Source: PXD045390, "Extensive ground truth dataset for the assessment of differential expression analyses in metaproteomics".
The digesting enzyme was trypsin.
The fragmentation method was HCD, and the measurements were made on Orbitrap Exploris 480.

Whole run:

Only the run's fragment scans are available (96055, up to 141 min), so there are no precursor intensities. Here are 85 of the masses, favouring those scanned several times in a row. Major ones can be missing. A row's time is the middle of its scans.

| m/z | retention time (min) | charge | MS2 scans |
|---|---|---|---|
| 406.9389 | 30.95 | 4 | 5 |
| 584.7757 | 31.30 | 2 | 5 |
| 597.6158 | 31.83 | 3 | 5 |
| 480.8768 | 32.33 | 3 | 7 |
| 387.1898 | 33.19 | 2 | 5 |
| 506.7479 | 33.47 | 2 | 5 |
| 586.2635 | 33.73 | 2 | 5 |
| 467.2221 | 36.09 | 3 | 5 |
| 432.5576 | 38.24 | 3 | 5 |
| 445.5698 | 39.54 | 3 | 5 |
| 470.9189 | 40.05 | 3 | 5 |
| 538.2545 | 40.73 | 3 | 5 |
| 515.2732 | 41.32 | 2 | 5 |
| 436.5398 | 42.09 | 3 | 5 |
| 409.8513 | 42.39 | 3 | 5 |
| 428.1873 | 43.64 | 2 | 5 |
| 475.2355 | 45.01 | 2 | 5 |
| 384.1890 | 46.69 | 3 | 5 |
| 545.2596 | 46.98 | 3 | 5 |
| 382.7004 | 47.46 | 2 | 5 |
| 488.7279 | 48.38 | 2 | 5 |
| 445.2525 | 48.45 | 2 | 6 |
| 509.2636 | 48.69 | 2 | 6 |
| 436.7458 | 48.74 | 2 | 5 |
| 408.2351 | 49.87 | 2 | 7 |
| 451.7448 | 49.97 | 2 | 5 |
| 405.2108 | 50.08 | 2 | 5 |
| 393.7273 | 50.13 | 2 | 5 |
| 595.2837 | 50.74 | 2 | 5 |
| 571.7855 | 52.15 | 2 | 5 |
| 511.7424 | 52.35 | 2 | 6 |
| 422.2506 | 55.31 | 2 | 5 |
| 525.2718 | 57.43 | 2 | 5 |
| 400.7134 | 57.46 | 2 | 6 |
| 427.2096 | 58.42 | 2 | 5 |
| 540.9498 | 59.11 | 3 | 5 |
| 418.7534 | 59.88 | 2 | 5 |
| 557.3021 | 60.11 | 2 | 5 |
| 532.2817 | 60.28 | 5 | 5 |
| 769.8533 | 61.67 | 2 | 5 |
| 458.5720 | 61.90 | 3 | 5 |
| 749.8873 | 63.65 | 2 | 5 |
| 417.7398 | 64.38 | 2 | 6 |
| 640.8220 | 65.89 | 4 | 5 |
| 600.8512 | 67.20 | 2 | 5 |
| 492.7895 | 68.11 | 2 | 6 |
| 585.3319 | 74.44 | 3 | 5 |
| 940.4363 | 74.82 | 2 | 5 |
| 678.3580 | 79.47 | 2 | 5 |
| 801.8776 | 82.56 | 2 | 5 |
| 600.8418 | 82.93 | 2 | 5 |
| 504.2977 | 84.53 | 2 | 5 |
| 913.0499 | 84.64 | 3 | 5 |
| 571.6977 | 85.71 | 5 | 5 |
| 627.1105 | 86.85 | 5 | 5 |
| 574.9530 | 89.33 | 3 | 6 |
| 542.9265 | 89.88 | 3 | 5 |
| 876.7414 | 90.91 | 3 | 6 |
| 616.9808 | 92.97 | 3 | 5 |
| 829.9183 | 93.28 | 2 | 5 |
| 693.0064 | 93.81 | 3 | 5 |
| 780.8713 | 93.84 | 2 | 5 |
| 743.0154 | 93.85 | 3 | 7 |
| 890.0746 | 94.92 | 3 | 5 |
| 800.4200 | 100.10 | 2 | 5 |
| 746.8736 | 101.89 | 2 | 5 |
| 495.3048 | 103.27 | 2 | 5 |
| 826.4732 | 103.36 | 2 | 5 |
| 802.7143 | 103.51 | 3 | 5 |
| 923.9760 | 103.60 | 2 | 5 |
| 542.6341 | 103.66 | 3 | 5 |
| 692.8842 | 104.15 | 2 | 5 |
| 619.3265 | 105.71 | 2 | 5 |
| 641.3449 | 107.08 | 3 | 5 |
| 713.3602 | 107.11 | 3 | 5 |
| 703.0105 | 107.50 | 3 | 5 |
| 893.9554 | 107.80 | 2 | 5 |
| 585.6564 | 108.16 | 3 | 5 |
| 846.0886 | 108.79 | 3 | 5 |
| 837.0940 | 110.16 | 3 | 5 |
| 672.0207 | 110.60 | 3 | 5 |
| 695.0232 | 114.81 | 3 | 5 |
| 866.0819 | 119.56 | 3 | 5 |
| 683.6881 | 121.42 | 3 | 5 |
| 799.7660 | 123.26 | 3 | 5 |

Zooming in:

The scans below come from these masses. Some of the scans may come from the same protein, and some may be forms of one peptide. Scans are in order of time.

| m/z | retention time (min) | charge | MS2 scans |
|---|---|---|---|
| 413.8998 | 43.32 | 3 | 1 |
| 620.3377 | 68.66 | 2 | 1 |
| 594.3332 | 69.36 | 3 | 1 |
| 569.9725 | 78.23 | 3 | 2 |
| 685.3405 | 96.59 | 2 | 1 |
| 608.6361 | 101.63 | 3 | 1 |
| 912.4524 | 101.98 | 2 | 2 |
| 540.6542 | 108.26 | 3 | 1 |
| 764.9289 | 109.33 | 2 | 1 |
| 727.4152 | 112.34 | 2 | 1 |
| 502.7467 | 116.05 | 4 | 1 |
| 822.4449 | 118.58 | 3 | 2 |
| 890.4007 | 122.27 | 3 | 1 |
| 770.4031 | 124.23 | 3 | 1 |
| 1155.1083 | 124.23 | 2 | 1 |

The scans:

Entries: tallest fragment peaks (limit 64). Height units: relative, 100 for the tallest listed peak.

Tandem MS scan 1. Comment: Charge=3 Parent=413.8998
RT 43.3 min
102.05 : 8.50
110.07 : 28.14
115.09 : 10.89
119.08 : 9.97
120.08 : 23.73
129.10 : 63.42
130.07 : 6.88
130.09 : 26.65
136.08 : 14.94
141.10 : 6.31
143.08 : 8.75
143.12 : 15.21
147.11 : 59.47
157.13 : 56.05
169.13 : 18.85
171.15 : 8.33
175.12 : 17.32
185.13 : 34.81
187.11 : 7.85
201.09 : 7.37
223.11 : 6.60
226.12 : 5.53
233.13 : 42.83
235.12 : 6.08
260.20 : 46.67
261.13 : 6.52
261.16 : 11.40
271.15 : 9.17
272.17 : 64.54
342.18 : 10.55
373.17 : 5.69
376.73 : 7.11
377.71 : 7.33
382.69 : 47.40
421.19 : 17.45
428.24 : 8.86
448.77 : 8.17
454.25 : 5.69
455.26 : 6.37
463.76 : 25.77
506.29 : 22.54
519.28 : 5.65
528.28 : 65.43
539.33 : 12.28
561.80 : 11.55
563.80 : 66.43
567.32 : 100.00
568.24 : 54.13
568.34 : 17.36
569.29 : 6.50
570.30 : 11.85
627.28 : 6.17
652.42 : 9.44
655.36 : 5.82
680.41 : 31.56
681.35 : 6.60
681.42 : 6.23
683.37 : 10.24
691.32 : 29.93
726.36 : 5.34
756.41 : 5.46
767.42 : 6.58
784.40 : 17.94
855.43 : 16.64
Matches:
- LAEAAGGIREPR, probability 99%
What each peak is: y11 2+ (563.80) | y10 2+ (528.28) | y2 (272.17) | a2 (157.13) | b2 (185.13) | y9 2+ (463.76) | y1 (175.12) | b8 (683.37) | y8 2+ (428.24) | Imm-E (102.05) | y7-NH3 (767.42) | y10-H2O 2+ (519.28)

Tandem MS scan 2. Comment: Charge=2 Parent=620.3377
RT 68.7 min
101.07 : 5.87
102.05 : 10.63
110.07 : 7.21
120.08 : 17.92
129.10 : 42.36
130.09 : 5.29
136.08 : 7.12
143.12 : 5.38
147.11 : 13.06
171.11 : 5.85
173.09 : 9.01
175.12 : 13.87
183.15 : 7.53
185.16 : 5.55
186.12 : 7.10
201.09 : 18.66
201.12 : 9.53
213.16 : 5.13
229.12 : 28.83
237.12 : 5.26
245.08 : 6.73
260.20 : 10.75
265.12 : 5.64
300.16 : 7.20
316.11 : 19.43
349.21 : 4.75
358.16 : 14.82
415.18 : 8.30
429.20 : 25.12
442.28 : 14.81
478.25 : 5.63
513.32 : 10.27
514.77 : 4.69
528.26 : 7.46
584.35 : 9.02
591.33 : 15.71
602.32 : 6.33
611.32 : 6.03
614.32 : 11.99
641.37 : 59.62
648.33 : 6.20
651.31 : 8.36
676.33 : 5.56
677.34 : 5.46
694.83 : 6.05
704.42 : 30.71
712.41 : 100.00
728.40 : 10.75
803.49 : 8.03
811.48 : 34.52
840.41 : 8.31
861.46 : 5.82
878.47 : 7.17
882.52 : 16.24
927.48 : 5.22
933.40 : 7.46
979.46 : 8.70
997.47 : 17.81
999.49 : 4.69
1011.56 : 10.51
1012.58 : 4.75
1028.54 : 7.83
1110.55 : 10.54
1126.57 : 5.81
Matches:
- LDEAVAGAAGPLR, probability 99%
What each peak is: y8 (712.41) | y7 (641.37) | y9 (811.48) | b2 (229.12) | b4 (429.20) | internal-DEA (316.11) | internal-EA (201.09) | y10 (882.52) | b3 (358.16) | y4 (442.28) | y1 (175.12) | Imm-E (102.05) | y11 (1011.56) | y5 (513.32) | a2 (201.12) | y6 (584.35) | internal-EA-CO (173.09) | b5 (528.26) | internal-EAV (300.16) | internal-DE (245.08) | internal-AV (171.11) | y12 (1126.57) | internal-AV-CO (143.12)

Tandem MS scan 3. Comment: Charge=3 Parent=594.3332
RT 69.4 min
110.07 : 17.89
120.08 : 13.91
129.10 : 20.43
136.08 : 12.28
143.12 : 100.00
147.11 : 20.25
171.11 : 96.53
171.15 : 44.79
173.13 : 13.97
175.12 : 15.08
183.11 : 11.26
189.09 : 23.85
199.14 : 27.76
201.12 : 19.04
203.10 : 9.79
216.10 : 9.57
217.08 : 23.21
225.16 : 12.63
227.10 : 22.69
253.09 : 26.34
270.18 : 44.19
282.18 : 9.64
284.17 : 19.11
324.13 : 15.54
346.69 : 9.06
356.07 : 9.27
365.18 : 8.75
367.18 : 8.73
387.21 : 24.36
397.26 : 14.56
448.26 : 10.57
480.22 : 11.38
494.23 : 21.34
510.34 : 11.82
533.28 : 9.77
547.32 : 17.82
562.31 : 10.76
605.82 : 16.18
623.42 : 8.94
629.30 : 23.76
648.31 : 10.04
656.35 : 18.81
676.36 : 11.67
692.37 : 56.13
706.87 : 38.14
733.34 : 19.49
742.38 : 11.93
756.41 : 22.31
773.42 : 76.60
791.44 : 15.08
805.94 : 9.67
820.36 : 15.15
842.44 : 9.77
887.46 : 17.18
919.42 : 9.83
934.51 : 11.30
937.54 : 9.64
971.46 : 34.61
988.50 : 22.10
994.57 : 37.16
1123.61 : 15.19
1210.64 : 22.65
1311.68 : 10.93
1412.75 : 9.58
Matches:
- AVVVTTSEGGQEIILHK, probability 99%
What each peak is: a2 (143.12) | b2 (171.11) | internal-VV-CO (171.15) | b3 (270.18) | y13 2+ (706.87) | y9 (994.57) | internal-VV (199.14) | internal-TS (189.09) | internal-SE (217.08) | y11 (1210.64) | y14 2+ (756.41) | y1-H2O (129.10) | y1 (147.11) | y2 (284.17) | internal-VT (201.12) | y12 2+ (656.35) | Imm-H (110.07) | y11 2+ (605.82) | y10 (1123.61) | y3 (397.26) | internal-VT-CO (173.13) | y4 (510.34) | internal-VT-H2O (183.11) | y12 (1311.68) | y10 2+ (562.31) | internal-TT (203.10) | y15 2+ (805.94) | y8 (937.54) | y13 (1412.75) | y5 (623.42)

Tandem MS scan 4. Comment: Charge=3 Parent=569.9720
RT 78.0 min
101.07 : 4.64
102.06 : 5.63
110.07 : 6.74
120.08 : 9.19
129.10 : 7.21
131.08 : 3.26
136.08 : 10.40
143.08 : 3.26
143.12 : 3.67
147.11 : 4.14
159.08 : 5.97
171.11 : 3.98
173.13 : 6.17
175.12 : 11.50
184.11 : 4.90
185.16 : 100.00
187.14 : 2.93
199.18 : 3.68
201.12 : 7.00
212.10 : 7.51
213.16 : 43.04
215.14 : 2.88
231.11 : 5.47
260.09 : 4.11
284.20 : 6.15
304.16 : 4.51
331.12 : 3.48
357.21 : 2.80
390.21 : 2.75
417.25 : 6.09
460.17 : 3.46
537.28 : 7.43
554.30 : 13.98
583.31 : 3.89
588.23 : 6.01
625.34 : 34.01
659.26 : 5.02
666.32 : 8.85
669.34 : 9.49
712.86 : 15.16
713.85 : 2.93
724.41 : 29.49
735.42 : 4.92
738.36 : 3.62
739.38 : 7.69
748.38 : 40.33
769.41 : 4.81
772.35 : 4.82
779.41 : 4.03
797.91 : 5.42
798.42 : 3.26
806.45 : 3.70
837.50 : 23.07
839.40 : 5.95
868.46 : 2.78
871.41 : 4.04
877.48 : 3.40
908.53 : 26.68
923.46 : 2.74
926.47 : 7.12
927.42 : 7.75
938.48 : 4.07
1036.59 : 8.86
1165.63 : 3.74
Matches:
- LVASGDEQALVAHLER, probability 99%
What each peak is: a2 (185.16) | b2 (213.16) | y14 2+ (748.38) | y5 (625.34) | y6 (724.41) | y8 (908.53) | y7 (837.50) | y13 2+ (712.86) | y4 (554.30) | y1 (175.12) | y12 2+ (669.34) | y9 (1036.59) | y4-NH3 (537.28) | Imm-H (110.07) | b3 (284.20) | y3 (417.25) | internal-AS (159.08) | Imm-E (102.06) | y15 2+ (797.91) | Imm-Q (101.07) | y2 (304.16) | internal-SGD (260.09) | b9 (871.41) | internal-VA (171.11) | y10 2+ (583.31) | y10 (1165.63) | internal-VA-CO (143.12) | internal-ASGD (331.12) | internal-AS-CO (131.08)

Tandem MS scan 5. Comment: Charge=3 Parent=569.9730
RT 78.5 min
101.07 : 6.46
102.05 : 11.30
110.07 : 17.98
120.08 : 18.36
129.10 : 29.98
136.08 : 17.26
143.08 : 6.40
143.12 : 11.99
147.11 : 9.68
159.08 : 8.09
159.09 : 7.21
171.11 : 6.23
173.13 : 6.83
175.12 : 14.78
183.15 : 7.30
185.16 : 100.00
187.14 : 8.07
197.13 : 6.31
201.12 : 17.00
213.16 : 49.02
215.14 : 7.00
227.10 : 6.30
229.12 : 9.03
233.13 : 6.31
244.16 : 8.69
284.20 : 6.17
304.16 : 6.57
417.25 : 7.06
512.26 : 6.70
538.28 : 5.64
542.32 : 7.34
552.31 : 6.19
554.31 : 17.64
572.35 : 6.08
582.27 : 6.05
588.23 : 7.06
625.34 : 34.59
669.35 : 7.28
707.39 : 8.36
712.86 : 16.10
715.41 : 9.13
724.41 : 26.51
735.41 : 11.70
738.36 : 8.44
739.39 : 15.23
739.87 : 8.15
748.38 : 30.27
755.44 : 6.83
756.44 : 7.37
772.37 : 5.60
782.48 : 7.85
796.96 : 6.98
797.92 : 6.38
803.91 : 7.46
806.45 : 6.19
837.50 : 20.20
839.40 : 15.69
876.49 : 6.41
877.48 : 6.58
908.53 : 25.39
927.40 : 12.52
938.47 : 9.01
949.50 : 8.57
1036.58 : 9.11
The same precursor as scan 4 and at about the same time. Recurring here: scan 4's y6, y7, y8, y9, y12 2+, y13 2+, y14 2+ and y15 2+.
Matches:
- LVASGDEQALVAHLER, probability 99%
What each peak is: a2 (185.16) | b2 (213.16) | y5 (625.34) | y14 2+ (748.38) | y6 (724.41) | y8 (908.53) | y7 (837.50) | Imm-H (110.07) | y4 (554.31) | y13 2+ (712.86) | y14-H2O 2+ (739.39) | y1 (175.12) | internal-VA-CO (143.12) | Imm-E (102.05) | y9 (1036.58) | y6-NH3 (707.39) | y14-NH3 2+ (739.87) | internal-AS (159.08) | y12 2+ (669.35) | y3 (417.25) | y2 (304.16) | Imm-Q (101.07) | y15 2+ (797.92) | internal-VA (171.11) | b3 (284.20)

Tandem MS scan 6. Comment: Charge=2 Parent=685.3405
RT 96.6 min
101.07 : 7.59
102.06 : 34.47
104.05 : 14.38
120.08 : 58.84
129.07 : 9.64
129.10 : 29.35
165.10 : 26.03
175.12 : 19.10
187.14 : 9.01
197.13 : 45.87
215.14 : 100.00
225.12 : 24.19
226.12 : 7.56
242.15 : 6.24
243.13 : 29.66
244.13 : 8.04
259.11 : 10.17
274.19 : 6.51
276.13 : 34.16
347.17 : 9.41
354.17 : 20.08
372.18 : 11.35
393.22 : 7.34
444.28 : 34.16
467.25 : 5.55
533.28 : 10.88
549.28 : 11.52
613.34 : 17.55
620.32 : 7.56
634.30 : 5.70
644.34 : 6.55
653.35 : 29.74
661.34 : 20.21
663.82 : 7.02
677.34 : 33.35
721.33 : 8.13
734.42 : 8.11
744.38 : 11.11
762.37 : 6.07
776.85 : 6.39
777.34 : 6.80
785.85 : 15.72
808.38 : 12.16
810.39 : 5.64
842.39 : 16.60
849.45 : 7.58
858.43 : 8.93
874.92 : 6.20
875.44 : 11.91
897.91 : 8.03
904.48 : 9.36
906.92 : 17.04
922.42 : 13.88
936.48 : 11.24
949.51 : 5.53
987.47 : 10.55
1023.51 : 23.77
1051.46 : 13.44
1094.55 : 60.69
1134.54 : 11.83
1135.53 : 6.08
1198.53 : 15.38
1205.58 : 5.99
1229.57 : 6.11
Matches:
- FQASSDIIDFAR, probability 99%
What each peak is: y10 (1094.55) | Imm-F (120.08) | b2 (276.13) | y9 (1023.51) | y1 (175.12) | y8 (936.48) | b2-NH3 (259.11) | b3 (347.17) | y6 (734.42) | Imm-Q (101.07) | y7 (849.45) | y3 (393.22) | y11-NH3 (1205.58)
Probably mixed in: EIELEDKFENMGAQM(ox)VR, 3+, precursor 685.65. Ions: b2 (243.13) | y2 (274.19) | b3 (372.18) | y4 (549.28) | y5 (620.32) | y6 (677.34) | y7 (808.38) | y8 (922.42) | y9 (1051.46) | y10 (1198.53)

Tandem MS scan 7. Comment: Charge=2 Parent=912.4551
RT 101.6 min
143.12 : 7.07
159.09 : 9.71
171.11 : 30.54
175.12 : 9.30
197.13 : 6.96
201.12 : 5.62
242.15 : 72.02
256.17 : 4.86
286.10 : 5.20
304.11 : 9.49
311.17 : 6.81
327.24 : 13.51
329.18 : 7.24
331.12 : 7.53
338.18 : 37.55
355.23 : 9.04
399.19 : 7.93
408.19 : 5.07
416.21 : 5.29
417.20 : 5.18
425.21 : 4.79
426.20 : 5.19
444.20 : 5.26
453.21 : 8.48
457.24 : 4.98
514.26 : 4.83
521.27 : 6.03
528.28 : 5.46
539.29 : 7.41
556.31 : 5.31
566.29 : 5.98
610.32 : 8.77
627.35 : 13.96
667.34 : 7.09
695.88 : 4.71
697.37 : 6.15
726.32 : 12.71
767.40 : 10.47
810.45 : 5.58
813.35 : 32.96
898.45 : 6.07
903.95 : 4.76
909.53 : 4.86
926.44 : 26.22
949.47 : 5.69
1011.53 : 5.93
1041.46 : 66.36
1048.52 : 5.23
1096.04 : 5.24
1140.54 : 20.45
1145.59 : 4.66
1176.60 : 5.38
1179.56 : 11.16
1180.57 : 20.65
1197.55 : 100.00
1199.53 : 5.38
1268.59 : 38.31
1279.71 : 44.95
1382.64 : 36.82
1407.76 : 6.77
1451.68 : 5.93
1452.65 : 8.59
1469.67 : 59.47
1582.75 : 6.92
Matches:
- VAALSNAGVDLSC(cam)LDYR, probability 99%
What each peak is: y10 (1197.55) | b3 (242.15) | y8 (1041.46) | y13 (1469.67) | y11 (1268.59) | y2 (338.18) | y12 (1382.64) | y6 (813.35) | b2 (171.11) | y7 (926.44) | y9 (1140.54) | b7 (627.35) | a4 (327.24) | y5 (726.32) | y1 (175.12) | b4 (355.23) | b7-NH3 (610.32) | y3 (453.21) | b8-NH3 (667.34) | a2 (143.12) | y14 (1582.75) | y4 (566.29) | internal-LS (201.12) | b6 (556.31) | internal-AAL (256.17)

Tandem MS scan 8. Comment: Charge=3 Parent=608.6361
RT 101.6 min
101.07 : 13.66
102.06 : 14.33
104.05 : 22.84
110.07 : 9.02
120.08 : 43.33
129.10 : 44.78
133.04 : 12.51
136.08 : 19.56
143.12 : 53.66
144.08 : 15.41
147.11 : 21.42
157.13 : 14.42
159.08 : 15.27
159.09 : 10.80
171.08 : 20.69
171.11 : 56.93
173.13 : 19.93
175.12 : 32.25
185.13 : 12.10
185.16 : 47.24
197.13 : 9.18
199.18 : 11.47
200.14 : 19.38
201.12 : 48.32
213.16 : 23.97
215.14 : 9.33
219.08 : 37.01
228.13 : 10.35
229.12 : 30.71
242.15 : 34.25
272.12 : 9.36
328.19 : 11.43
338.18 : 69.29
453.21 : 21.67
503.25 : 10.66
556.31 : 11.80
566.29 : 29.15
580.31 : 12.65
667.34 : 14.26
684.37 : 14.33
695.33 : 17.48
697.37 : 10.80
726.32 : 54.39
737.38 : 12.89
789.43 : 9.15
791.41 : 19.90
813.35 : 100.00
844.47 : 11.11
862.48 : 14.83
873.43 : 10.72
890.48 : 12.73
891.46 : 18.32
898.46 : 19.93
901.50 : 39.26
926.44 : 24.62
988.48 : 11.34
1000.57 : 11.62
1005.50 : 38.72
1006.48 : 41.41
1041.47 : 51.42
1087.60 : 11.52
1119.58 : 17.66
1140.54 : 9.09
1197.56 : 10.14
The same neutral mass as scan 7, in a different charge state and at about the same time. Shared peaks include that scan's y3, y4, y5, y6, y7, y8, y9 and y10.
Matches:
- VAALSNAGVDLSC(cam)LDYR, probability 99%
What each peak is: y6 (813.35) | y2 (338.18) | b2 (171.11) | y5 (726.32) | a2 (143.12) | y8 (1041.47) | internal-LS (201.12) | b3 (242.15) | y1 (175.12) | internal-DL (229.12) | y4 (566.29) | y7 (926.44) | y3 (453.21) | internal-LS-CO (173.13) | b10 (898.46) | Imm-Y (136.08) | internal-AL-CO (157.13) | b8 (684.37) | b8-NH3 (667.34) | Imm-C(cam) (133.04) | internal-AL (185.13) | b6 (556.31) | internal-VDL (328.19) | internal-AGV (228.13) | y10 (1197.56) | internal-GVD (272.12) | y9 (1140.54)

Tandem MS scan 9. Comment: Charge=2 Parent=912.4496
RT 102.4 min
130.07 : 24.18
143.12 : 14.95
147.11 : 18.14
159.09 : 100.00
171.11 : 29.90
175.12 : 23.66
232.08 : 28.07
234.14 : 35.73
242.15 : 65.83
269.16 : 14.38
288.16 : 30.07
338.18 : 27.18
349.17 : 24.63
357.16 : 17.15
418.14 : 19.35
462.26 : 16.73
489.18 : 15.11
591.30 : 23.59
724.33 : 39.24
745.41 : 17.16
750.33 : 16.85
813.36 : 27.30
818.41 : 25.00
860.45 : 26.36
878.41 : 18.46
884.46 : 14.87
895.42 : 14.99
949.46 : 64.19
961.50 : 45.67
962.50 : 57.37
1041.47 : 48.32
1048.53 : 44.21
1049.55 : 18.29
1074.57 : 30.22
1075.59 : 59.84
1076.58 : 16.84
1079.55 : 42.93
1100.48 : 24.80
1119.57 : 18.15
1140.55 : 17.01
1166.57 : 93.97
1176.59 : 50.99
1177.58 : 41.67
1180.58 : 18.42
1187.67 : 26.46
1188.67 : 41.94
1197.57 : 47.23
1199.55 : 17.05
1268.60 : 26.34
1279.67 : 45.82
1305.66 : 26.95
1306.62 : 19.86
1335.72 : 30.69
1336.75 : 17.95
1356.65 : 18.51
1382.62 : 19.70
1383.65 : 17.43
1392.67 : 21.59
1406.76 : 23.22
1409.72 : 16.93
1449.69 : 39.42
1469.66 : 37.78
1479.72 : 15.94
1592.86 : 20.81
The same neutral mass as scan 8, at another charge. The peaks in common include scan 8's b2, b3, y1, y2, y6, y8, y9 and y10.
Matches:
- VAALSNAGVDLSC(cam)LDYR, probability 99%
What each peak is: b3 (242.15) | y8 (1041.47) | y10 (1197.57) | y13 (1469.66) | b2 (171.11) | y6 (813.36) | y2 (338.18) | y11 (1268.60) | y1 (175.12) | y12 (1382.62) | y9 (1140.55) | a2 (143.12)
Probably mixed in: AC(cam)GEAFLLTDAGGVNLSK, 2+, precursor 911.95. Ions: y1 (147.11) | b2 (232.08) | y2 (234.14) | b4 (418.14) | y9 (860.45) | y10 (961.50) | y12 (1187.67)

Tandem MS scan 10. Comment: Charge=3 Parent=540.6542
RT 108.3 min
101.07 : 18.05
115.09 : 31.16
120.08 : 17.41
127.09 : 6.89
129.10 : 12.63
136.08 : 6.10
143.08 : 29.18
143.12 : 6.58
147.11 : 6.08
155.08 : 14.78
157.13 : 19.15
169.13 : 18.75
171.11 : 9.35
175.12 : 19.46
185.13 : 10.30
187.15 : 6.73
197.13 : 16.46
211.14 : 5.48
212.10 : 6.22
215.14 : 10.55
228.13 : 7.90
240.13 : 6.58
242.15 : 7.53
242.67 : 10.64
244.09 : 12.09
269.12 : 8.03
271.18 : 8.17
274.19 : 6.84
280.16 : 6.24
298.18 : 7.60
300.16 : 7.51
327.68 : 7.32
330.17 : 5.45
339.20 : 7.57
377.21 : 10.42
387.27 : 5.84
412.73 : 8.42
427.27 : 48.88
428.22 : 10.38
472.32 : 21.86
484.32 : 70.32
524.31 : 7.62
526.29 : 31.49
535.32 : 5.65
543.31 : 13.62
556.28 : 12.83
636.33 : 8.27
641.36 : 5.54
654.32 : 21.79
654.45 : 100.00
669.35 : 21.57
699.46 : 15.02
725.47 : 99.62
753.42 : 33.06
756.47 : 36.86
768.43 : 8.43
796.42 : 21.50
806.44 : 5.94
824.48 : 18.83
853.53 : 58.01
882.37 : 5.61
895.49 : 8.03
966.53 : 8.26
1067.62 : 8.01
Matches:
- AAPVTLDQVAIGPIVR, probability 99%
What each peak is: y7 (725.47) | y4 (484.32) | internal-PVTLD (526.29) | a2 (115.09) | b2 (143.08) | b8 (796.42) | y1 (175.12) | Imm-Q (101.07) | y4 2+ (242.67) | a8 (768.43) | b10 (966.53) | y5 2+ (271.18) | b9 (895.49) | y10 (1067.62) | y5-NH3 (524.31) | internal-PVT (298.18) | b4 (339.20) | internal-AIG (242.15) | y2 (274.19) | b3 (240.13) | internal-PVT-H2O (280.16) | y3 (387.27) | b6-H2O (535.32) | internal-TLD (330.17)

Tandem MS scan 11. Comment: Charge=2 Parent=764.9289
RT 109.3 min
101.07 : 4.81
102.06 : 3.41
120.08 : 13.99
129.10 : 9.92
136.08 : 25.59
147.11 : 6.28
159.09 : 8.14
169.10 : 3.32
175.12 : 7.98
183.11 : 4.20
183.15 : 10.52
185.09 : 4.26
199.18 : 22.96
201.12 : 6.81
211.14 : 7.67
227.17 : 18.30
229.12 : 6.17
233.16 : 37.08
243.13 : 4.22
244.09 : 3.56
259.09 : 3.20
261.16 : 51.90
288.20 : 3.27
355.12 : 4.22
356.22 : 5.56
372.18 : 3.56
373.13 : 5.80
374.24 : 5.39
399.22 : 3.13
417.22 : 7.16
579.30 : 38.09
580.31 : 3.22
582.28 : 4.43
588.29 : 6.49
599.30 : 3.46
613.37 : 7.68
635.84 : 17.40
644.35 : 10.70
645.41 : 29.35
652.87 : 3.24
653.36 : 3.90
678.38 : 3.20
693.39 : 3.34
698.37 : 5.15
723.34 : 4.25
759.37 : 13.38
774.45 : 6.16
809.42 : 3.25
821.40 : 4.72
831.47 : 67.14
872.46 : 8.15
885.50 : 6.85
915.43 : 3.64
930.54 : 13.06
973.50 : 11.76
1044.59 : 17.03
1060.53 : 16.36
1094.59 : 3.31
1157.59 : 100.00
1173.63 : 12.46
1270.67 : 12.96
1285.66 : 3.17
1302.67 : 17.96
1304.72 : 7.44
Matches:
- LLEENVGEPLFLR, probability 90%
What each peak is: y7 (831.47) | y5 (645.41) | a2 (199.18) | b2 (227.17) | y11 (1302.67) | y9 (1044.59) | Imm-F (120.08) | y8 (930.54) | y10 (1173.63) | y1 (175.12) | y6 (774.45) | b3 (356.22) | b6 (698.37) | b5-NH3 (582.28) | internal-LEE (372.18) | b5 (599.30) | Imm-E (102.06) | y2 (288.20) | y11-NH3 (1285.66)
Probably mixed in: FILPSTLDNLGQGR, 2+, precursor 765.92. Ions: b2 (261.16) | b3 (374.24) | y4 (417.22) | y6 (644.35) | y7 (759.37) | y8 (872.46) | y9 (973.50) | y10 (1060.53) | y11 (1157.59) | y12 (1270.67)

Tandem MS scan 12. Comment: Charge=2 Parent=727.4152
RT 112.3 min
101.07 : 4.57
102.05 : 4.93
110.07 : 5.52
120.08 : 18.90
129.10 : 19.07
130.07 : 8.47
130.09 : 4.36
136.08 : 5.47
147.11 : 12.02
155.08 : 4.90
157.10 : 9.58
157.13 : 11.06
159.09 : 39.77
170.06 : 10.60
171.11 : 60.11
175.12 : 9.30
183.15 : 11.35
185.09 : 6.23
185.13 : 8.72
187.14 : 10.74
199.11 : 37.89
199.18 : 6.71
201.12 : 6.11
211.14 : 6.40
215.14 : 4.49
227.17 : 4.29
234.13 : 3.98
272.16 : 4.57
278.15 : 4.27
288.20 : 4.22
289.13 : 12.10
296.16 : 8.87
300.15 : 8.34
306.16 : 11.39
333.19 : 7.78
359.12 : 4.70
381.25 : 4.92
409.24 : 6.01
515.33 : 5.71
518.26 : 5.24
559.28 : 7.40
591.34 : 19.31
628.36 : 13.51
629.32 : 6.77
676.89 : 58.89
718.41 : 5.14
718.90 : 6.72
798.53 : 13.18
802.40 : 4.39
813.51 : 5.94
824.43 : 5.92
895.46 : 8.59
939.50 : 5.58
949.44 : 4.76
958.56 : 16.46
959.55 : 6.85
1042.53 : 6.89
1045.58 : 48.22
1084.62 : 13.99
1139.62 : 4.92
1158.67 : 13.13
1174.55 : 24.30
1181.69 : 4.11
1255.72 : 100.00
Matches:
- TPPISC(cam)GLLAGVLR, probability 99%
What each peak is: y12 (1255.72) | a2 (171.11) | y13 2+ (676.89) | y10 (1045.58) | b2 (199.11) | internal-GV-CO (129.10) | y9 (958.56) | y12 2+ (628.36) | y8 (798.53) | y11 (1158.67) | internal-PI-CO (183.15) | internal-GV (157.10) | y1 (175.12) | b3 (296.16) | p-NH3 2+ (718.90) | internal-LL-CO (199.18) | internal-PI (211.14) | internal-IS (201.12) | b4 (409.24) | y5 (515.33) | b9 (939.50) | p-H2O 2+ (718.41) | a4 (381.25) | internal-LL (227.17) | b3-H2O (278.15) | y2 (288.20)
Probably mixed in: IADLFAGSGTFSLR, 2+, precursor 727.89. Ions: b2 (185.13) | b3 (300.15) | y8 (824.43) | y9 (895.46) | y10 (1042.53)

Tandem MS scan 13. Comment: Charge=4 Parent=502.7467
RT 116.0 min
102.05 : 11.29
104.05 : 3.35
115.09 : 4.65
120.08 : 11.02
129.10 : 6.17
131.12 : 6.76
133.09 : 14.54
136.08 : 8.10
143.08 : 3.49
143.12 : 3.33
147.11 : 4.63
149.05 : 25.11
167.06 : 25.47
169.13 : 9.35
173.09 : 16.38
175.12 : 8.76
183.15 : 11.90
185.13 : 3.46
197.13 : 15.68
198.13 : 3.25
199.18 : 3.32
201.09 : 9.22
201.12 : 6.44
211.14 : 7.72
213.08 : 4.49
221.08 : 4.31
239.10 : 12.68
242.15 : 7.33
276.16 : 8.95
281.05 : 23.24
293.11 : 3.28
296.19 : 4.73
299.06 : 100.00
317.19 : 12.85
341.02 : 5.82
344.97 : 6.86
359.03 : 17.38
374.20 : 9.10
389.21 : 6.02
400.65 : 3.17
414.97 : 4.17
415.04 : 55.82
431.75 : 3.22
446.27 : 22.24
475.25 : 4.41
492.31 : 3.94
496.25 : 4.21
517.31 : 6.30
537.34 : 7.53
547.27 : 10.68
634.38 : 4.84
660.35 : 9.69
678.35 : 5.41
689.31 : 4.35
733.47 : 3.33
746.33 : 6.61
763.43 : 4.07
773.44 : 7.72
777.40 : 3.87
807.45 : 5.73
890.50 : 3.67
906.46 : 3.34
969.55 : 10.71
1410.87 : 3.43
Matches: not identified

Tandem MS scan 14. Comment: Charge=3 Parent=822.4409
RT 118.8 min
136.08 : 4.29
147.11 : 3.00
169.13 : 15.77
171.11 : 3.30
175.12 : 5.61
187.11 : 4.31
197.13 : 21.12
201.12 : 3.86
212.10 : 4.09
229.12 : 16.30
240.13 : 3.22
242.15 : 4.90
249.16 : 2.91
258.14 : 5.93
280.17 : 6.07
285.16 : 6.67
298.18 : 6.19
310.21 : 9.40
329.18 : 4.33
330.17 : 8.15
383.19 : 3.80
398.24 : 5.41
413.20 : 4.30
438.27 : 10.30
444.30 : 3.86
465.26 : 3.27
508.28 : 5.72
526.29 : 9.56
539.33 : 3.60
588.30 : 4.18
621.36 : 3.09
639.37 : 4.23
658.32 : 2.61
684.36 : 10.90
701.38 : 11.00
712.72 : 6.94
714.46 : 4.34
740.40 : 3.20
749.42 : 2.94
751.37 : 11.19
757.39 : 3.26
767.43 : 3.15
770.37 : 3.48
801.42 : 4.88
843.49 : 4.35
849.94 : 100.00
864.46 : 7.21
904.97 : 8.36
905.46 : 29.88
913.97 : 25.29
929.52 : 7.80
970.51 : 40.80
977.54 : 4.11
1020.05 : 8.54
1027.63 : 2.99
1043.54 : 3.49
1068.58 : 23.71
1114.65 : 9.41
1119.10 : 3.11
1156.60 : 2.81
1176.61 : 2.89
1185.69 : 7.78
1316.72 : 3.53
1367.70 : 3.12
Matches:
- IDTPVIQPAEPFLDIAGEDLRR, probability 99%
What each peak is: y15 2+ (849.94) | y17 2+ (970.51) | y16-NH3 2+ (905.46) | y16 2+ (913.97) | y19 2+ (1068.58) | internal-PV (197.13) | b2 (229.12) | internal-PV-CO (169.13) | y12 2+ (701.38) | internal-PVIQ (438.27) | b5 (526.29) | internal-PVI (310.21) | y18 2+ (1020.05) | y16-H2O 2+ (904.97) | b3 (330.17) | y8 (929.52) | y19 3+ (712.72) | internal-TPV (298.18) | y4 2+ (280.17) | b5-H2O (508.28) | y1 (175.12) | internal-IQ (242.15) | y14 2+ (801.42) | internal-DTPV (413.20) | b6 (639.37) | y3 (444.30) | a2 (201.12) | y8 2+ (465.26) | y13-NH3 2+ (757.39) | b7 (767.43) | y20 2+ (1119.10) | b6-H2O (621.36) | b7-H2O (749.42) | y21 2+ (1176.61)
Probably mixed in: SVAAMASLAEGIQGLVK, 2+, precursor 822.95. Ions: y1 (147.11) | b2 (187.11) | b3 (258.14) | b4 (329.18) | y8 (843.49) | y11 (1114.65) | y12 (1185.69) | y13 (1316.72)

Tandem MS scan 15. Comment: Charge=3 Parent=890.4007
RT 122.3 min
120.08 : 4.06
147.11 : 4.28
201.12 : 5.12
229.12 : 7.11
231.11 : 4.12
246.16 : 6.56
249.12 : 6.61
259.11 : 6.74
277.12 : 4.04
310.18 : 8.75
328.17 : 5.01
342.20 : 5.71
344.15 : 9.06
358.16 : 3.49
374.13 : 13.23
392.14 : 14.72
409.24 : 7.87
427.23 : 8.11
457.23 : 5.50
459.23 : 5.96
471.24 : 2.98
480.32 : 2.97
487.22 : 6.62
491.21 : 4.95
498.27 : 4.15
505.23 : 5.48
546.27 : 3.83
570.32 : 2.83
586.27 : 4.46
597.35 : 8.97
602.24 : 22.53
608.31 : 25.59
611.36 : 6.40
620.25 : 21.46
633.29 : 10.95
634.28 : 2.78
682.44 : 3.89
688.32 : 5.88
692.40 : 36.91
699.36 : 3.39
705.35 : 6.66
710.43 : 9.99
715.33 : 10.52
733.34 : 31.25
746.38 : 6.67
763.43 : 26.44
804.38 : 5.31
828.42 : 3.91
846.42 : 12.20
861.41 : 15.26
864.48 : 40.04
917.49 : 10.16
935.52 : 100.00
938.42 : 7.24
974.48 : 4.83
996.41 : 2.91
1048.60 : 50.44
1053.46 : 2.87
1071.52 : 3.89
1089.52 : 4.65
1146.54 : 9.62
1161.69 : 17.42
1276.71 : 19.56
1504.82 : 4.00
Matches:
- DGANEFYQAGIEDLGDIDLSNADAR, probability 90%
What each peak is: y8 (861.41) | y6 (633.29) | y11 (1146.54) | y7 (746.38) | y2 (246.16) | y9 (974.48) | y10 (1089.52) | Imm-F (120.08) | y5 (546.27) | b9 (996.41)

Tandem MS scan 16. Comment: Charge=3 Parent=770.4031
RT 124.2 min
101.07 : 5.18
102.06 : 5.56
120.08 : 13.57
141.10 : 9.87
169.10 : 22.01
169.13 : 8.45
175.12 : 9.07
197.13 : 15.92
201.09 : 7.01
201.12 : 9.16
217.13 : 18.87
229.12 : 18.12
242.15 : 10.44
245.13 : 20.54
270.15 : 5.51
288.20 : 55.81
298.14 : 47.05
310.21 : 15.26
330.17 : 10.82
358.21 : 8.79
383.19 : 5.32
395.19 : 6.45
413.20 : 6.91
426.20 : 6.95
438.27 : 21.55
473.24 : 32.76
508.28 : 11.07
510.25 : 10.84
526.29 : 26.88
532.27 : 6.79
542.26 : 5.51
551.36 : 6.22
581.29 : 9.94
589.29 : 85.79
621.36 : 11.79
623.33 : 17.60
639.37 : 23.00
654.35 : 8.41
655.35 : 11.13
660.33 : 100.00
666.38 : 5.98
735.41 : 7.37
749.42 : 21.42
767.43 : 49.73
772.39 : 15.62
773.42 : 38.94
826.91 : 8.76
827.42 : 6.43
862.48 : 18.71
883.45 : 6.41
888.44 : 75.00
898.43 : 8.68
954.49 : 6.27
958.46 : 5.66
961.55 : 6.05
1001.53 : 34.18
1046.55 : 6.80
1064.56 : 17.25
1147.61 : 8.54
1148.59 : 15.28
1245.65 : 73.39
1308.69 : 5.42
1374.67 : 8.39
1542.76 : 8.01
Compared with scan 14, the neutral mass is about 156.11 Da lighter. The peaks in common include that scan's b2, b3, b5, b6, b7 and y1. Shifted by that mass, divided by the ion's charge: scan 14's y8 to 773.42 (y7 here), y12 2+ to 623.33 (y11 2+ here).
Matches:
- IDTPVIQPAEPFLDIAGEDLR, probability 99%
What each peak is: y6 (660.33) | y5 (589.29) | y8 (888.44) | y11 (1245.65) | y2 (288.20) | b7 (767.43) | internal-PAE (298.14) | y7 (773.42) | y9 (1001.53) | internal-PFLD (473.24) | b5 (526.29) | b6 (639.37) | internal-PA (169.10) | internal-PVIQ (438.27) | b7-H2O (749.42) | internal-PF (245.13) | internal-PF-CO (217.13) | b2 (229.12) | y11 2+ (623.33) | b10 (1064.56) | internal-PV (197.13) | y10 (1148.59) | internal-PVI (310.21) | Imm-F (120.08) | b6-H2O (621.36) | internal-PAEPFL (655.35) | b5-H2O (508.28) | b3 (330.17) | internal-IQ (242.15) | internal-PA-CO (141.10) | a2 (201.12) | y1 (175.12) | internal-PFL (358.21) | internal-PV-CO (169.13) | internal-AE (201.09) | internal-QPAE (426.20) | internal-DTPV (413.20) | b10-H2O (1046.55) | y4 (532.27) | internal-PAEP (395.19) | y16-H2O 2+ (883.45) | Imm-E (102.06) | internal-PAEPF (542.26) | b12 (1308.69) | Imm-Q (101.07)

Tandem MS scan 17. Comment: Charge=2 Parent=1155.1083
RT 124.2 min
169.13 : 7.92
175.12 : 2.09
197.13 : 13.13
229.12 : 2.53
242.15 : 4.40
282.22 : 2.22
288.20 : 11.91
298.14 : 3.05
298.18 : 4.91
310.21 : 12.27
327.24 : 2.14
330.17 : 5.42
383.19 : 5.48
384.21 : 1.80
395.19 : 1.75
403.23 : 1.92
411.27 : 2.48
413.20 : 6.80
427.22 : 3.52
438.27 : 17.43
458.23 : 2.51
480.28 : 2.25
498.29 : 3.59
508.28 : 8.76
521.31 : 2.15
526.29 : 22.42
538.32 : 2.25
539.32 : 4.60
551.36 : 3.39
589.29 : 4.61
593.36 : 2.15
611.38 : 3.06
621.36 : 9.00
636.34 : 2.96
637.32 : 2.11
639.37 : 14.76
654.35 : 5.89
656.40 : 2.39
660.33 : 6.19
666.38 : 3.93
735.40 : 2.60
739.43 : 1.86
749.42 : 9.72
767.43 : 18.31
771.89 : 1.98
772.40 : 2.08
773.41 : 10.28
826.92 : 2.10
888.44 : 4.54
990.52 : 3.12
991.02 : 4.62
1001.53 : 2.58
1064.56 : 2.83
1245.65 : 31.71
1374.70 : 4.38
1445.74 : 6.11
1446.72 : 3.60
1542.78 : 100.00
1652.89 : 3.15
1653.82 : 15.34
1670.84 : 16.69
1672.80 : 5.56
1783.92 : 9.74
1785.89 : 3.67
The same neutral mass as scan 16, in a different charge state and at about the same time. Shared peaks include scan 16's y1, y2, y5, y6, y7, y8, y9 and y11.
Matches:
- IDTPVIQPAEPFLDIAGEDLR, probability 99%
What each peak is: y14 (1542.78) | y11 (1245.65) | b5 (526.29) | b7 (767.43) | internal-PVIQ (438.27) | y15 (1670.84) | y15-NH3 (1653.82) | b6 (639.37) | internal-PV (197.13) | internal-PVI (310.21) | y2 (288.20) | y7 (773.41) | y16 (1783.92) | b7-H2O (749.42) | b6-H2O (621.36) | b5-H2O (508.28) | internal-PV-CO (169.13) | internal-DTPV (413.20) | y6 (660.33) | y13 (1445.74) | b3 (330.17) | internal-TPV (298.18) | y18 2+ M+1 (991.02) | y5 (589.29) | y8 (888.44) | internal-IQ (242.15) | a5 (498.29) | b4 (427.22) | y18 2+ (990.52) | a6 (611.38) | internal-PAE (298.14) | b10 (1064.56) | y9 (1001.53) | b2 (229.12) | y15-H2O 2+ (826.92) | y1 (175.12) | y14 2+ M+1 (772.40) | y14 2+ (771.89) | y3 (403.23) | a7 (739.43) | internal-PAEP (395.19)

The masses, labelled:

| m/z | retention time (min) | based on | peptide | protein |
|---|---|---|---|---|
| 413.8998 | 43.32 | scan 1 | LAEAAGGIREPR | HTH-type transcriptional regulator TtuA (Q1MDB6) |
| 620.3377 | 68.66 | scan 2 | LDEAVAGAAGPLR | Probable branched-chain-amino-acid aminotransferase (A0A154IMU2) |
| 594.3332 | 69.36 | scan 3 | AVVVTTSEGGQEIILHK | Transmembrane protein (Q1MFK2) |
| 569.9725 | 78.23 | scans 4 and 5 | LVASGDEQALVAHLER | hisZ |
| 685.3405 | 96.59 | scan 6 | FQASSDIIDFAR | HTH-type transcriptional regulator TtuA (Q1MDB6) |
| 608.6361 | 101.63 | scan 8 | VAALSNAGVDLSC(cam)LDYR | hisZ |
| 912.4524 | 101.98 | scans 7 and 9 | VAALSNAGVDLSC(cam)LDYR | hisZ |
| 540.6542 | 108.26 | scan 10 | AAPVTLDQVAIGPIVR | Transmembrane protein (Q1MFK2) |
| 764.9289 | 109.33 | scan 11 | LLEENVGEPLFLR | HTH-type transcriptional regulator TtuA (Q1MDB6) |
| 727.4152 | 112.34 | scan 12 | TPPISC(cam)GLLAGVLR | Probable branched-chain-amino-acid aminotransferase (A0A154IMU2) |
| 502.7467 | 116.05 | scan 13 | unknown | - |
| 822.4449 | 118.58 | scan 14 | IDTPVIQPAEPFLDIAGEDLRR | hisZ |
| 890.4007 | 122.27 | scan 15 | DGANEFYQAGIEDLGDIDLSNADAR | hisZ |
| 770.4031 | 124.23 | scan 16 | IDTPVIQPAEPFLDIAGEDLR | hisZ |
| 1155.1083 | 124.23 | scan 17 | IDTPVIQPAEPFLDIAGEDLR | hisZ |

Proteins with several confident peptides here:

- Scans 1, 6 and 11: 3 peptides of HTH-type transcriptional regulator TtuA (RL3573, Q1MDB6, Rhizobium johnstonii). These scans cover residues 44-56, 127-138 and 173-184 of its 298 residues.
- Scans 2 and 12: 2 peptides of Probable branched-chain-amino-acid aminotransferase (A4A59_14645, A0A154IMU2, Rhizobium leguminosarum). These scans cover residues 47-59 and 155-168 of its 209 residues.
- Scans 3 and 10: 2 peptides of Transmembrane protein (RL2782, Q1MFK2, Rhizobium johnstonii). These scans cover residues 102-118 and 178-193 of its 233 residues.
- Scans 4, 5, 7, 8, 9, 14, 15, 16 and 17: 5 peptides of ATP phosphoribosyltransferase regulatory subunit (hisZ, Q1MKX9, Rhizobium johnstonii). These scans cover residues 25-46, 96-120, 198-213 and 293-309 of its 373 residues.